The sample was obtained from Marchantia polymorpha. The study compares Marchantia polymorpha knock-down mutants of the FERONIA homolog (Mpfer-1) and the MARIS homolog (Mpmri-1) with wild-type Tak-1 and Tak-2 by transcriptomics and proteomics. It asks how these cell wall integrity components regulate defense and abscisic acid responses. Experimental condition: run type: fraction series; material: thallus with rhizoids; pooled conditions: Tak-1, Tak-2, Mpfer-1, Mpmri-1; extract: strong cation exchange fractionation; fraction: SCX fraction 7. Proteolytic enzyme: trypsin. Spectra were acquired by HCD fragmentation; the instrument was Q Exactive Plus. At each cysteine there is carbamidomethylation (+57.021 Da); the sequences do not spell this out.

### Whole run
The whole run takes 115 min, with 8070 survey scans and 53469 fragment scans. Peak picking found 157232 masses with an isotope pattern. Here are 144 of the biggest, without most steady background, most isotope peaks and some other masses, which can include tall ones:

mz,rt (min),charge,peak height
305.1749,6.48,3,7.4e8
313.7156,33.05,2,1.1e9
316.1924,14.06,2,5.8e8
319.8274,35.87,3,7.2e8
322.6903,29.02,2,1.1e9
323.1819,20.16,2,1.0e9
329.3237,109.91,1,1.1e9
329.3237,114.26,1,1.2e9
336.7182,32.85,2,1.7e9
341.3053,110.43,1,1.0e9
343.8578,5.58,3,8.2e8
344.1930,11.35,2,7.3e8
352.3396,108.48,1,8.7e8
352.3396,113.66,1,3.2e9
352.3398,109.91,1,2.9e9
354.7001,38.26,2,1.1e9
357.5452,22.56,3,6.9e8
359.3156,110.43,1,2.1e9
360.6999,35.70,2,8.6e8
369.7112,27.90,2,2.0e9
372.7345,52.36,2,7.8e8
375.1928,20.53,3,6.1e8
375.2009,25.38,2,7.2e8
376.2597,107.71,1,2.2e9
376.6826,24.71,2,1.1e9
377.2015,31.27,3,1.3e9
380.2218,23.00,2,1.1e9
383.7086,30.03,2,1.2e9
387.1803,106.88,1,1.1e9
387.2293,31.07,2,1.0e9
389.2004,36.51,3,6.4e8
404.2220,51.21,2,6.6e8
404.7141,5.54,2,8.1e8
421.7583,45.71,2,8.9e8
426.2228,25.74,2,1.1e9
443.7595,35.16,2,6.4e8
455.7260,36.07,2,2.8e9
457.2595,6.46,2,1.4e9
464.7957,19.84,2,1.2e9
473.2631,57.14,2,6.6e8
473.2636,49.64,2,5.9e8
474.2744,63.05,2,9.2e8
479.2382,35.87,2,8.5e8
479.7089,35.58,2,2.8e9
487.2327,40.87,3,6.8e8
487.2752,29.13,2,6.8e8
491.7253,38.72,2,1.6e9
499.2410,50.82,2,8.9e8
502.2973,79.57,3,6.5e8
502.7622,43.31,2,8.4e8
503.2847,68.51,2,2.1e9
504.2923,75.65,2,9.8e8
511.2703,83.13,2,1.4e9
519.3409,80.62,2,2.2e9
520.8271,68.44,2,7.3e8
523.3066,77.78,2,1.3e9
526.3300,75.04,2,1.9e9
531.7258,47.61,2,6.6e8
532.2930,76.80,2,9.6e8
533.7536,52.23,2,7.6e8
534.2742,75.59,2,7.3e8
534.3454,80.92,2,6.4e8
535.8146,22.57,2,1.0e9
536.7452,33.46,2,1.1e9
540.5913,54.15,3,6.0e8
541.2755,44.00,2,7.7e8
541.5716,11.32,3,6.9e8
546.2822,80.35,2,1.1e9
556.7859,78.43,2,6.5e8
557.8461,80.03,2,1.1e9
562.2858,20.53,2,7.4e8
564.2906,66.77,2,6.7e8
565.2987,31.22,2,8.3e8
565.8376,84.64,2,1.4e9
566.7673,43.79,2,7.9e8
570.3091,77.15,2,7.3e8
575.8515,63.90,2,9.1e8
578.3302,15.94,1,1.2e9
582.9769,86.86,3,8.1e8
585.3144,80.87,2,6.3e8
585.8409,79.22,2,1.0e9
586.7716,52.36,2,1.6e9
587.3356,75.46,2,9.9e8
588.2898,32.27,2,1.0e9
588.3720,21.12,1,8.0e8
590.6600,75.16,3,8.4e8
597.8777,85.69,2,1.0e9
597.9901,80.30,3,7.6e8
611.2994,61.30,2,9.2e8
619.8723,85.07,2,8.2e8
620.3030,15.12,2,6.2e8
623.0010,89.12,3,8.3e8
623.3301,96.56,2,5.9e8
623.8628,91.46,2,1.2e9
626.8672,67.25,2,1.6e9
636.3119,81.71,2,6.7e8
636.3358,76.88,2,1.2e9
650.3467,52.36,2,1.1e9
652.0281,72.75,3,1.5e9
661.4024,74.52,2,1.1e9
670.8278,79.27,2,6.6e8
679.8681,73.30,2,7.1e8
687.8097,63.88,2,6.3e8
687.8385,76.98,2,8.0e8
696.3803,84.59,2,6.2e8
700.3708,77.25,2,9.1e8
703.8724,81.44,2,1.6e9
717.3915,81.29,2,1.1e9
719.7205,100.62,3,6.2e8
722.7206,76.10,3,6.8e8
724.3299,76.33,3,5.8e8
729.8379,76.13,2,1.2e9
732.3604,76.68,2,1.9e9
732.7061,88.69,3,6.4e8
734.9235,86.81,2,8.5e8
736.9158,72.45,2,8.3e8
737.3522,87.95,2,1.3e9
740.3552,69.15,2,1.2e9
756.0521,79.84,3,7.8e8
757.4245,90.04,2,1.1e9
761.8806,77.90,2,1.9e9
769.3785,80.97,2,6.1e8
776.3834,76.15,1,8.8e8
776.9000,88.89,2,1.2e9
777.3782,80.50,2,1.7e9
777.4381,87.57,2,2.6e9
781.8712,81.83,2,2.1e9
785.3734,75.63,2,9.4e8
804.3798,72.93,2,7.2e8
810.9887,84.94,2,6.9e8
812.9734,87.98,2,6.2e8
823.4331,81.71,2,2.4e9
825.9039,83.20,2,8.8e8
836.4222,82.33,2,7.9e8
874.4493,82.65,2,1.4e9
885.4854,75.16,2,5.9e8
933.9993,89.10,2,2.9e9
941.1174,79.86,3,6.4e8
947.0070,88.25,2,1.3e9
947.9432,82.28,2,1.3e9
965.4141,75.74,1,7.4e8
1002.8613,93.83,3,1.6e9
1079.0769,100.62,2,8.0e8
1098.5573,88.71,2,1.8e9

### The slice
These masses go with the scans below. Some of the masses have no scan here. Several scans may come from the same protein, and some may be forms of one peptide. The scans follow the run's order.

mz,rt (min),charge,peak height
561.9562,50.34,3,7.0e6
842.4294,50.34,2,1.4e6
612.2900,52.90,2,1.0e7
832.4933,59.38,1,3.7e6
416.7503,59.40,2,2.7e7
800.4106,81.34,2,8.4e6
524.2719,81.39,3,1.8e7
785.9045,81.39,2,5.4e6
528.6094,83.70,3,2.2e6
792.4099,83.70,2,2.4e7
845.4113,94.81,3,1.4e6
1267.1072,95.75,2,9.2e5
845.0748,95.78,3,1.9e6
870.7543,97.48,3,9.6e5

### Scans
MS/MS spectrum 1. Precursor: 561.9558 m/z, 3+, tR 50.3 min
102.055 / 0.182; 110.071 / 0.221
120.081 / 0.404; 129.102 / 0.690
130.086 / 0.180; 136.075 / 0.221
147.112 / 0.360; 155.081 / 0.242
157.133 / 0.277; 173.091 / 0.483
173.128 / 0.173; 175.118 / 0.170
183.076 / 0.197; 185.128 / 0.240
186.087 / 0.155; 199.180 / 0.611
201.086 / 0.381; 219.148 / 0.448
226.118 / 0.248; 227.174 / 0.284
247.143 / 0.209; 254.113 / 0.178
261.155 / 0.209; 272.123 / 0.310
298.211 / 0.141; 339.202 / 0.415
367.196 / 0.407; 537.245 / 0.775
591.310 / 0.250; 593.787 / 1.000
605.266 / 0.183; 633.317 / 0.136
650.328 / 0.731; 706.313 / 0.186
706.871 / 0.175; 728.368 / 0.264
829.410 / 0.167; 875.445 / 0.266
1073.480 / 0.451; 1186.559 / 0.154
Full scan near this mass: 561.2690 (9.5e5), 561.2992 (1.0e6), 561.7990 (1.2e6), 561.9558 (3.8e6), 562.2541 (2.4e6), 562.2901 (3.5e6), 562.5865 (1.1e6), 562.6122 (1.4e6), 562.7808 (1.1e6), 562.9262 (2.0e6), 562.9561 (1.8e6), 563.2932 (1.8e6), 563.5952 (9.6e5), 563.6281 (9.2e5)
Rank 1: EAALLIDETHSTAANK - high
Peak identities: 593.787 y11++; 537.245 y10++; 650.328 y12++; 129.102 y1-H2O+; 199.180 internal LL-CO; 173.091 a2+; 1073.480 y10+; 367.196 b4-H2O+; 201.086 b2+; 147.112 y1+; 272.123 b3+; 227.174 internal LL; 157.133 internal AL-CO; 728.368 y7+; 591.310 y6+; 185.128 internal AL; 110.071 imm. H; 261.155 y2+; 183.076 b2-H2O+; 102.055 a1+; 130.086 y1-NH3+; 254.113 b3-H2O+; 706.871 y13++; 829.410 y8+; 186.087 internal AN; 1186.559 y11+; 298.211 internal ALL

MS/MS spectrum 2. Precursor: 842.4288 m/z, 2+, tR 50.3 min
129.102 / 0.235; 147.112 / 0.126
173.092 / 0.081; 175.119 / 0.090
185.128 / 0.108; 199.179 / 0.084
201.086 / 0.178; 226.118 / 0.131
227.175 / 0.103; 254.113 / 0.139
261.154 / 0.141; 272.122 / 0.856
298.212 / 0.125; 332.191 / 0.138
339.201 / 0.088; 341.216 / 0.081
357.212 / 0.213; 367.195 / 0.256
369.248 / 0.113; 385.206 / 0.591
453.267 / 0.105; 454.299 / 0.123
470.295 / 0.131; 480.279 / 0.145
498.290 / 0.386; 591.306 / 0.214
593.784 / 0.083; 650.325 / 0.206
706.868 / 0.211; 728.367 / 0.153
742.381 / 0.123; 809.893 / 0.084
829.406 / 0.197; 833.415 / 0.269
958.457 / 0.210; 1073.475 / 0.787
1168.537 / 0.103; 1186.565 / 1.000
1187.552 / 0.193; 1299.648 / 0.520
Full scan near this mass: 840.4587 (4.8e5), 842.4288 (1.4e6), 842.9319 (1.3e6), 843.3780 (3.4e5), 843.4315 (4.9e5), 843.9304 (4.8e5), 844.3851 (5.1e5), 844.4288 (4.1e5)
Same neutral mass as scan 1, at another charge and at about the same time. The peaks in common include that scan's y6+, y7+, y8+, y10+, y11+, y11++, y12++ and y13++.
Rank 1: EAALLIDETHSTAANK - high
Peak identities: 1186.565 y11+; 272.122 b3+; 1073.475 y10+; 385.206 b4+; 1299.648 y12+; 498.290 b5+; 833.415 prec-H2O++; 367.195 b4-H2O+; 129.102 y1-H2O+; 591.306 y6+; 357.212 a4+; 706.868 y13++; 958.457 y9+; 650.325 y12++; 829.406 y8+; 201.086 b2+; 728.367 y7+; 480.279 b5-H2O+; 261.154 y2+; 254.113 b3-H2O+; 332.191 y3+; 470.295 a5+; 147.112 y1+; 298.212 internal ALL; 742.381 y14++; 369.248 internal AALL; 185.128 internal AL; 227.175 internal LL; 199.179 internal LL-CO; 593.784 y11++; 173.092 a2+

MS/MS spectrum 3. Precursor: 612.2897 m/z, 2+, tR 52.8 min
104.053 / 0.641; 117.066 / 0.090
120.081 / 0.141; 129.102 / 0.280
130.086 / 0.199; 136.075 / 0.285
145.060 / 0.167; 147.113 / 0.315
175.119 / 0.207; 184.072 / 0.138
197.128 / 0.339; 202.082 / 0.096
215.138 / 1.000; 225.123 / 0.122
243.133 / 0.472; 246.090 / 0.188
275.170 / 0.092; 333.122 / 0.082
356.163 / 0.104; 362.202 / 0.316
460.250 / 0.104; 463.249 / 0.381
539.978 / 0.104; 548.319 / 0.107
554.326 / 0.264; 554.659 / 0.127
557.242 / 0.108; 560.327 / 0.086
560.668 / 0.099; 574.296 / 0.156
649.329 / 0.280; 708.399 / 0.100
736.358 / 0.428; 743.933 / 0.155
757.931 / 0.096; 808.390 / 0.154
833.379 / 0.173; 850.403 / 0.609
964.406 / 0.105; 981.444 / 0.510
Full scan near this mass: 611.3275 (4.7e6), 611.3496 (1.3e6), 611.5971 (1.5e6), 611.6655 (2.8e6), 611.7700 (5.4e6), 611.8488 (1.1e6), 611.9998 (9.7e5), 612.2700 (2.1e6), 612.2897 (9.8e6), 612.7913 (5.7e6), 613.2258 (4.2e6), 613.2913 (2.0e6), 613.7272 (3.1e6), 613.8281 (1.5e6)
Rank 1: ELMNSWTSQK - high
Peak identities: 215.138 a2+; 104.053 imm. M; 850.403 y7+; 981.444 y8+; 243.133 b2+; 736.358 y6+; 463.249 y4+; 362.202 y3+; 147.113 y1+; 649.329 y5+; 129.102 y1-H2O+; 130.086 y1-NH3+; 246.090 internal MN; 833.379 y7-NH3+; 184.072 internal NS-H2O; 225.123 b2-H2O+; 557.242 b5-H2O+; 356.163 b3-H2O+; 202.082 internal NS; 275.170 y2+; 333.122 internal MNS

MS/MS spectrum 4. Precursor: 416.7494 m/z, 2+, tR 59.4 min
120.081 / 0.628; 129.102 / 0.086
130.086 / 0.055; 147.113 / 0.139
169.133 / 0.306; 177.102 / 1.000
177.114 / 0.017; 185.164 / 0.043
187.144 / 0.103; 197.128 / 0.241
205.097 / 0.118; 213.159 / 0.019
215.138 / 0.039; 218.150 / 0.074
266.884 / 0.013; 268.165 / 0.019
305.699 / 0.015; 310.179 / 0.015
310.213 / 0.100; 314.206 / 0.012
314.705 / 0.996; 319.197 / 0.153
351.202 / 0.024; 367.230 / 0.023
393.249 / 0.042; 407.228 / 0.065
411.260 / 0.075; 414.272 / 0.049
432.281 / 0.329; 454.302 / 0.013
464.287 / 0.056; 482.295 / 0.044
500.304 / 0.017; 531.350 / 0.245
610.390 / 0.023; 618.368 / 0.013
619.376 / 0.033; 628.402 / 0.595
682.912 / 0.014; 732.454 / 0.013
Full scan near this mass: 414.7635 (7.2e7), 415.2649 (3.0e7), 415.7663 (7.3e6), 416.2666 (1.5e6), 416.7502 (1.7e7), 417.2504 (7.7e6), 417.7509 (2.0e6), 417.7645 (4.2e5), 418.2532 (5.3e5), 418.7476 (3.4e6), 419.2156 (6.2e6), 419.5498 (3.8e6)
Rank 1: GFPVLTAK - high
Peak identities: 177.102 a2+; 314.705 y6++; 120.081 imm. F; 628.402 y6+; 432.281 y4+; 169.133 internal PV-CO; 531.350 y5+; 197.128 internal PV; 319.197 y3+; 147.113 y1+; 205.097 b2+; 187.144 internal LT-CO; 310.213 internal PVL; 129.102 y1-H2O+; 411.260 internal PVLT; 218.150 y2+; 130.086 y1-NH3+; 414.272 y4-H2O+; 482.295 internal PVLTA; 185.164 internal VL-CO; 215.138 internal LT; 610.390 y6-H2O+; 213.159 internal VL; 305.699 y6-H2O++; 314.206 internal VLT

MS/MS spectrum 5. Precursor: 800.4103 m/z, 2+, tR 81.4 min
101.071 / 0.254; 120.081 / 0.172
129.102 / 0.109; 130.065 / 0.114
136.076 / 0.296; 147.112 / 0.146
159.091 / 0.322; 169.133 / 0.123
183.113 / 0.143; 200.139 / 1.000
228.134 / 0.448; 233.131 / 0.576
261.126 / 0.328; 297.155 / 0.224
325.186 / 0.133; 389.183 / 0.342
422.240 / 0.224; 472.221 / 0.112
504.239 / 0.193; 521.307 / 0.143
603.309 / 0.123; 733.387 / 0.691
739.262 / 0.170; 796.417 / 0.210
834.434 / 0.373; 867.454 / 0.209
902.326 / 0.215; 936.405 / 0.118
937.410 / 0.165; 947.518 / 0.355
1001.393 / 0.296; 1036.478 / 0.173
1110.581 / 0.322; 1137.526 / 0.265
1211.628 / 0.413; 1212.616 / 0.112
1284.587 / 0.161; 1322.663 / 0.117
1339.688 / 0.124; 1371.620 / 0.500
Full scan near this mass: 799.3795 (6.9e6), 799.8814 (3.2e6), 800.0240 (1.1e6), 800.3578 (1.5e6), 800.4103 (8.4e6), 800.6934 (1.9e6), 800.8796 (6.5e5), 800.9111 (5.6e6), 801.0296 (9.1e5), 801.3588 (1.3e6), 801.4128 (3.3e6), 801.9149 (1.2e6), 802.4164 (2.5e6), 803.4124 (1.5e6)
Rank 1: M(+15.99)LQTYLTPDVFQK - high
Peak identities: 733.387 y6+; 233.131 a2+; 1211.628 y10+; 834.434 y7+; 947.518 y8+; 389.183 b3+; 261.126 b2+; 1110.581 y9+; 136.076 imm. Y; 101.071 imm. Q; 422.240 y3+; 120.081 imm. F; 147.112 y1+; 521.307 y4+; 325.186 b3-CH4SO+; 1339.688 y11+; 1322.663 y11-NH3+; 472.221 b4-H2O+; 129.102 y1-H2O+

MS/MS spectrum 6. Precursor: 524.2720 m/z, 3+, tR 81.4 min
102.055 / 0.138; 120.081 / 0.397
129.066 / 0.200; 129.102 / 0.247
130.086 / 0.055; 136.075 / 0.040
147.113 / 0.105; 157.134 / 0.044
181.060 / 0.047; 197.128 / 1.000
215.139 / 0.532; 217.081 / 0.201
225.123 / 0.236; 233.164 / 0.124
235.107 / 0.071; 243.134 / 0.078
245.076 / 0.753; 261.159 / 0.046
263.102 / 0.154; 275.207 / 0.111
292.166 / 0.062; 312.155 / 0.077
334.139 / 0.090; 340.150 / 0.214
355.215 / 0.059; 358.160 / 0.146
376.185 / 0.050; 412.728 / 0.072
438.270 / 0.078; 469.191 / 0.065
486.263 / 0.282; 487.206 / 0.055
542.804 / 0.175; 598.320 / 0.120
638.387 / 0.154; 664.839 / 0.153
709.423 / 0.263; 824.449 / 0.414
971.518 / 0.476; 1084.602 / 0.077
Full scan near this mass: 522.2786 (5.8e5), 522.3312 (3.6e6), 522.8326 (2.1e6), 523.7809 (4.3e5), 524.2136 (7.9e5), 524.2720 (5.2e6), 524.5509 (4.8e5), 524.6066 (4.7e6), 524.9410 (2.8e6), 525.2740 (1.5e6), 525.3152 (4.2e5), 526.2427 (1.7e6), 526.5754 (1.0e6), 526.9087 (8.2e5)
Rank 1: EIDEIFDAISYKK - high
Peak identities: 245.076 internal DE; 215.139 a2+; 971.518 y8+; 824.449 y7+; 120.081 imm. F; 486.263 y8++; 709.423 y6+; 129.102 y1-H2O+; 225.123 b2-H2O+; 340.150 b3-H2O+; 217.081 internal DE-CO; 542.804 y9++; 263.102 internal FD; 638.387 y5+; 664.839 y11++; 358.160 b3+; 102.055 a1+; 233.164 internal IF-CO; 598.320 y10-H2O++; 275.207 y2+; 147.113 y1+; 334.139 internal FDA; 243.134 b2+; 438.270 y3+; 1084.602 y9+; 412.728 y7++; 235.107 internal FD-CO; 469.191 b4-H2O+; 292.166 internal YK; 355.215 y6++; 487.206 b4+; 130.086 y1-NH3+; 376.185 internal IFD; 261.159 internal IF; 136.075 imm. Y

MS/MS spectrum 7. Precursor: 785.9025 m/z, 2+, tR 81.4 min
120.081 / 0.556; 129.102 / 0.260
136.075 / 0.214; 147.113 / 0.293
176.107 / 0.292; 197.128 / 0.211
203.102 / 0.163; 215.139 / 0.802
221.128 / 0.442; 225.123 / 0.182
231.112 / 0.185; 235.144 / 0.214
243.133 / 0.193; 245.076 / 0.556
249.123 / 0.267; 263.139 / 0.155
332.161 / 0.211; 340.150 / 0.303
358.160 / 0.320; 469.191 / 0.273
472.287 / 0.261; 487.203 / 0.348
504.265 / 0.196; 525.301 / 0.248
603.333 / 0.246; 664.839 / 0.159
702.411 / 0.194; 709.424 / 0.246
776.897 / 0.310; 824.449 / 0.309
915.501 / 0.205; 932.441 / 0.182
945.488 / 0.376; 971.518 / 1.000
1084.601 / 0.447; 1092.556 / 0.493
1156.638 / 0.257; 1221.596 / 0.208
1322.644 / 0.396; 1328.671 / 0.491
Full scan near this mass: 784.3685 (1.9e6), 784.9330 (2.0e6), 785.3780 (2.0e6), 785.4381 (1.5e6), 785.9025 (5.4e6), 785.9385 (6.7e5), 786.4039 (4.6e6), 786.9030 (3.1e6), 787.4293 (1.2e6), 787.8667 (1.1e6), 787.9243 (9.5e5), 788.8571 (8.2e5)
Same neutral mass as scan 6, at another charge and at about the same time. Recurring here: that scan's b3+, b4+, y1+, y6+, y7+, y8+, y9+ and y11++.
Rank 1: EIDEIFDAISYKK - high
Peak identities: 971.518 y8+; 215.139 a2+; 120.081 imm. F; 245.076 internal DE; 1328.671 y11+; 1084.601 y9+; 487.203 b4+; 358.160 b3+; 776.897 prec-H2O++; 824.449 y7+; 340.150 b3-H2O+; 147.113 y1+; 469.191 b4-H2O+; 129.102 y1-H2O+; 525.301 y4+; 709.424 y6+; 136.075 imm. Y; 243.133 b2+; 225.123 b2-H2O+; 664.839 y11++
Probable second peptide in the scan: FTTEFNEVVEEVK/2 at m/z 785.88, with 249.123 b2+; 504.265 y4+; 603.333 y5+; 945.488 y8+; 1092.556 y9+; 1221.596 y10+; 1322.644 y11+

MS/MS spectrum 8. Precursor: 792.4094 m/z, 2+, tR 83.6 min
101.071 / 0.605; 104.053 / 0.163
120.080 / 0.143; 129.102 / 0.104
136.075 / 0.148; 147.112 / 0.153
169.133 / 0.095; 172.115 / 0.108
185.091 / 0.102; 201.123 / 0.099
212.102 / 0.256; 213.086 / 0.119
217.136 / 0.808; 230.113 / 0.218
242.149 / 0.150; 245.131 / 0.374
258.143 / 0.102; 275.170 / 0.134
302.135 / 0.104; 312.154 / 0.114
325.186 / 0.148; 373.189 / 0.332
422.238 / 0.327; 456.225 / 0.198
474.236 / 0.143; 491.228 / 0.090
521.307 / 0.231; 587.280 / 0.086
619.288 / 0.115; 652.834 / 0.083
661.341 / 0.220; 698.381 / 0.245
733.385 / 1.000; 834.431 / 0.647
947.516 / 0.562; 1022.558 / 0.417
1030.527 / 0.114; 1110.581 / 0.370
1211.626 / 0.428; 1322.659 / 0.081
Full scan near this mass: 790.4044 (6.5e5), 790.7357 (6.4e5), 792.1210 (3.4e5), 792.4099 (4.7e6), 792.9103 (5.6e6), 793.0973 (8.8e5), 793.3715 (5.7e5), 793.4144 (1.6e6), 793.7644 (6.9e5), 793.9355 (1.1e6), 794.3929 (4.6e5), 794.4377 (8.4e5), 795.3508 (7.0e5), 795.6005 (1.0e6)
Relative to scan 5, the neutral mass is about 16.00 Da lighter. Recurring here: that scan's y1+, y3+, y4+, y6+, y7+, y8+, y9+ and y10+. Shifted by that mass: scan 5's b2+ to 245.131, b3+ to 373.189.
Rank 1: MLQTYLTPDVFQK - high
Peak identities: 733.385 y6+; 217.136 a2+; 834.431 y7+; 101.071 imm. Q; 947.516 y8+; 1211.626 y10+; 245.131 b2+; 1110.581 y9+; 373.189 b3+; 422.238 y3+; 212.102 internal QT-H2O; 521.307 y4+; 661.341 y11-H2O++; 230.113 internal QT; 456.225 b4-H2O+; 104.053 imm. M; 147.112 y1+; 242.149 internal LQ; 136.075 imm. Y; 120.080 imm. F; 474.236 b4+; 275.170 y2+; 213.086 internal PD; 619.288 b5-H2O+; 312.154 internal PDV; 129.102 y1-H2O+; 258.143 y2-NH3+; 185.091 internal PD-CO; 587.280 internal PDVFQ; 1322.659 y11-NH3+

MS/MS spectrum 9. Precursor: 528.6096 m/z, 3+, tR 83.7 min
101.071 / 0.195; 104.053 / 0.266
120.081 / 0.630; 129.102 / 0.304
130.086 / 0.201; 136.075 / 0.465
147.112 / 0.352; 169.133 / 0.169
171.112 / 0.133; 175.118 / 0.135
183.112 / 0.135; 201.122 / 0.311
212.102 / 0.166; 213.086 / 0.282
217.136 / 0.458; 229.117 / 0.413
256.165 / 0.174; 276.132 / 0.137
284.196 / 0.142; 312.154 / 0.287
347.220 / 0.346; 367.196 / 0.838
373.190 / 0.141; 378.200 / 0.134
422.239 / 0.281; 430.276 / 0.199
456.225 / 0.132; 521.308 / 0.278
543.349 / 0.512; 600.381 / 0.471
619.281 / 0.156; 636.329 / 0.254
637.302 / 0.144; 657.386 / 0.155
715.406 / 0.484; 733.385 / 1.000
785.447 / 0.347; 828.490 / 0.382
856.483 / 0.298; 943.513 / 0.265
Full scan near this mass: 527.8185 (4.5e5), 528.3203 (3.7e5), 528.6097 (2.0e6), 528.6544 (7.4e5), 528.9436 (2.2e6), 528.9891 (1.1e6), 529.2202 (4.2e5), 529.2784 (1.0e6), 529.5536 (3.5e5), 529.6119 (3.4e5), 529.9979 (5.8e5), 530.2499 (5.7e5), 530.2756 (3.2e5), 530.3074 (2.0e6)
Same neutral mass as scan 8, in a different charge state and at about the same time. The peaks in common include scan 8's b3+, y1+, y3+, y4+ and y6+.
Rank 1: MLQTYLTPDVFQK - high
Peak identities: 733.385 y6+; 367.196 y6++; 120.081 imm. F; 136.075 imm. Y; 217.136 a2+; 147.112 y1+; 129.102 y1-H2O+; 312.154 internal PDV; 213.086 internal PD; 422.239 y3+; 521.308 y4+; 104.053 imm. M; 636.329 y5+; 130.086 y1-NH3+; 101.071 imm. Q; 637.302 b5+; 373.190 b3+; 276.132 internal FQ; 378.200 internal TYL; 456.225 b4-H2O+
Probable second peptide in the scan: LDLDGLAALR/2 at m/z 528.81, with 175.118 y1+; 229.117 b2+; 430.276 y4+; 600.381 y6+; 715.406 y7+; 828.490 y8+; 943.513 y9+

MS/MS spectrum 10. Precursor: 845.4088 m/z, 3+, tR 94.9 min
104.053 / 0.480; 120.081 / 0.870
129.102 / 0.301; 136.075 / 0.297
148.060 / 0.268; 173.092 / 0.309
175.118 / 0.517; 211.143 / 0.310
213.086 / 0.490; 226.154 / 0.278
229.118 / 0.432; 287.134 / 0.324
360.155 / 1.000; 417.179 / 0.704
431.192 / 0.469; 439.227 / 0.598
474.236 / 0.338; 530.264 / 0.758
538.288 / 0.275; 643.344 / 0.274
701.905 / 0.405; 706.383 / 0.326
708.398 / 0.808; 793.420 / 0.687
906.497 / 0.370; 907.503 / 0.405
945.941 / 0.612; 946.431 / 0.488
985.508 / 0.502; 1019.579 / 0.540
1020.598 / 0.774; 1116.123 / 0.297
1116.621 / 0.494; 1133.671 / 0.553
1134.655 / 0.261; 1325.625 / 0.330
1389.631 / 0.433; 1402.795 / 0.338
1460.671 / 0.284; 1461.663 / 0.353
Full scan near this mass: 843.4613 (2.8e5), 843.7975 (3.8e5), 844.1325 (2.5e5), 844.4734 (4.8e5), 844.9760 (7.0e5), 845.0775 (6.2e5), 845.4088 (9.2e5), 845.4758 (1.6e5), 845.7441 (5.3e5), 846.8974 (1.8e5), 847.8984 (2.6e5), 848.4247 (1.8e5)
Rank 1: LDMVAIPDFAAGAM(+15.99)ENYGLVTYR selected as M+1 - high
Peak identities: 360.155 b3+; 120.081 imm. F; 708.398 y6+; 530.264 b5+; 417.179 internal DMVA; 945.941 y17++; 439.227 y3+; 175.118 y1+; 985.508 y8+; 213.086 internal PD; 104.053 imm. M; 431.192 internal PDFA; 1389.631 y12+; 229.118 b2+; 1461.663 y13+ M+1; 211.143 internal IP; 136.075 imm. Y; 1460.671 y13+; 538.288 y4+; 643.344 b6+

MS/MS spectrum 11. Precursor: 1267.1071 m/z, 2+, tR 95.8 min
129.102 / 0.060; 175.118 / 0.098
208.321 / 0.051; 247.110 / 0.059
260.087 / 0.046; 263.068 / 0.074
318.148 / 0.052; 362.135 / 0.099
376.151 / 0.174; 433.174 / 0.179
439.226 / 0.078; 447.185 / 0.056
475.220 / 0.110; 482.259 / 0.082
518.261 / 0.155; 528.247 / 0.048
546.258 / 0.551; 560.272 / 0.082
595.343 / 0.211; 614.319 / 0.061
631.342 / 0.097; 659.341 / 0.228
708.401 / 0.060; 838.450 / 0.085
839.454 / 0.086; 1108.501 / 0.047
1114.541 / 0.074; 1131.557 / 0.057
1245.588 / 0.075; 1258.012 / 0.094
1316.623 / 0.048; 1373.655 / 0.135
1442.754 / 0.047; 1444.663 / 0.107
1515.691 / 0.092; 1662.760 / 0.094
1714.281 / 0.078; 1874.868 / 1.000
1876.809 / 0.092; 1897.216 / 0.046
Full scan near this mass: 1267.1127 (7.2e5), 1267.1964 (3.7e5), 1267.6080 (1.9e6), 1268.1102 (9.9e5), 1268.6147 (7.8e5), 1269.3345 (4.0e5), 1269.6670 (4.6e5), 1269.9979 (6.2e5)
Rank 1: LDM(+15.99)VAIPDFAAGAMENYGLVTYR - high
Peak identities: 1874.868 y17+; 546.258 b5+; 659.341 b6+; 595.343 b6-CH4SO+; 433.174 internal DM(+15.99)VA; 376.151 b3+; 518.261 a5+; 1373.655 y12+; 475.220 b4+; 362.135 internal DM(+15.99)V; 175.118 y1+; 631.342 a6+; 1662.760 b16+; 482.259 b5-CH4SO+; 439.226 y3+; 1245.588 y10+; 263.068 internal DM(+15.99); 1114.541 y9+; 708.401 y6+; 247.110 internal M(+15.99)V; 318.148 internal M(+15.99)VA; 528.247 b5-H2O+; 1316.623 y11+

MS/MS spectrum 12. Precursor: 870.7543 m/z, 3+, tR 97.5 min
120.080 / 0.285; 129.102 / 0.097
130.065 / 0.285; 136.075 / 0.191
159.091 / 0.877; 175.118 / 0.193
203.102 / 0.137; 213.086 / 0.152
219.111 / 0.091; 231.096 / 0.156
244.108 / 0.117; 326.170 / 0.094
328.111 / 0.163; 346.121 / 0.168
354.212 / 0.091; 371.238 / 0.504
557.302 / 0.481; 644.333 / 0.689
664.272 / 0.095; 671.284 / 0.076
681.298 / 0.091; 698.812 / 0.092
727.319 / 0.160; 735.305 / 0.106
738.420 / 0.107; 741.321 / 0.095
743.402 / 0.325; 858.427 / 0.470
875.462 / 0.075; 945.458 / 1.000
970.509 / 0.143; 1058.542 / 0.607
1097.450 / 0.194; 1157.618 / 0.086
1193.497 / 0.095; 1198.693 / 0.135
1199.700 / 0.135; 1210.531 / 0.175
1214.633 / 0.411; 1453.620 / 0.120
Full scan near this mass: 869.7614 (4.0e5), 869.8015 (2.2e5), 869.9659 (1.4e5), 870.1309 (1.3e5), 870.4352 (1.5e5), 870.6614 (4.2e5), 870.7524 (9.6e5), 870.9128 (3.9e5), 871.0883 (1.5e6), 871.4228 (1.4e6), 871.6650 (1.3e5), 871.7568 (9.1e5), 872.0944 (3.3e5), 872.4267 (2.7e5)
Rank 1: FAYNNAATEDLWGVLSDVSGEPVR - high
Peak identities: 945.458 y9+; 159.091 imm. W; 644.333 y6+; 1058.542 y10+; 371.238 y3+; 557.302 y5+; 858.427 y8+; 1214.633 y12+; 743.402 y7+; 120.080 imm. F; 1097.450 b10+; 175.118 y1+; 136.075 imm. Y; 1210.531 b11+; 346.121 internal TED; 328.111 internal TED-H2O; 231.096 internal TE; 213.086 internal TE-H2O; 203.102 internal TE-CO; 1453.620 b13+; 244.108 internal WG; 735.305 b7-NH3+; 1193.497 b11-NH3+; 664.272 b6-NH3+; 326.170 internal EPV; 354.212 y3-NH3+; 681.298 b6+; 219.111 b2+; 1157.618 y11+

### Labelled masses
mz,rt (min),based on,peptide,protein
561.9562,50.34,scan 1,EAALLIDETHSTAANK,Aminopeptidase (A0A2R6XGU4)
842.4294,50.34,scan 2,EAALLIDETHSTAANK,Aminopeptidase (A0A2R6XGU4)
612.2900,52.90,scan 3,ELMNSWTSQK,Aminopeptidase (A0A2R6XGU4)
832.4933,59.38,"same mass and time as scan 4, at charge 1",GFPVLTAK,Aminopeptidase (A0A2R6XGU4)
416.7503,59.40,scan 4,GFPVLTAK,Aminopeptidase (A0A2R6XGU4)
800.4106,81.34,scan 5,M(+15.99)LQTYLTPDVFQK,Aminopeptidase (A0A2R6XGU4)
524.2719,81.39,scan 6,EIDEIFDAISYKK,Aminopeptidase (A0A2R6XGU4)
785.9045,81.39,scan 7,EIDEIFDAISYKK,Aminopeptidase (A0A2R6XGU4)
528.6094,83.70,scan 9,MLQTYLTPDVFQK,Aminopeptidase (A0A2R6XGU4)
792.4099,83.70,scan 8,MLQTYLTPDVFQK,Aminopeptidase (A0A2R6XGU4)
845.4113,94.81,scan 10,LDMVAIPDFAAGAM(+15.99)ENYGLVTYR selected as M+1,Aminopeptidase (A0A2R6XGU4)
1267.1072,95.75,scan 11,LDM(+15.99)VAIPDFAAGAMENYGLVTYR,Aminopeptidase (A0A2R6XGU4)
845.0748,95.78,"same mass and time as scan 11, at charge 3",LDM(+15.99)VAIPDFAAGAMENYGLVTYR,Aminopeptidase (A0A2R6XGU4)
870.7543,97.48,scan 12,FAYNNAATEDLWGVLSDVSGEPVR,Aminopeptidase (A0A2R6XGU4)

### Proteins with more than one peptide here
- Scans 1, 2, 3, 4, 5, 6, 7, 8, 9, 10, 11 and 12: 7 peptides of Aminopeptidase (MARPO_0015s0138, A0A2R6XGU4). These scans cover residues 300-338, 422-434, 441-453 and 462-503 of its 925 residues.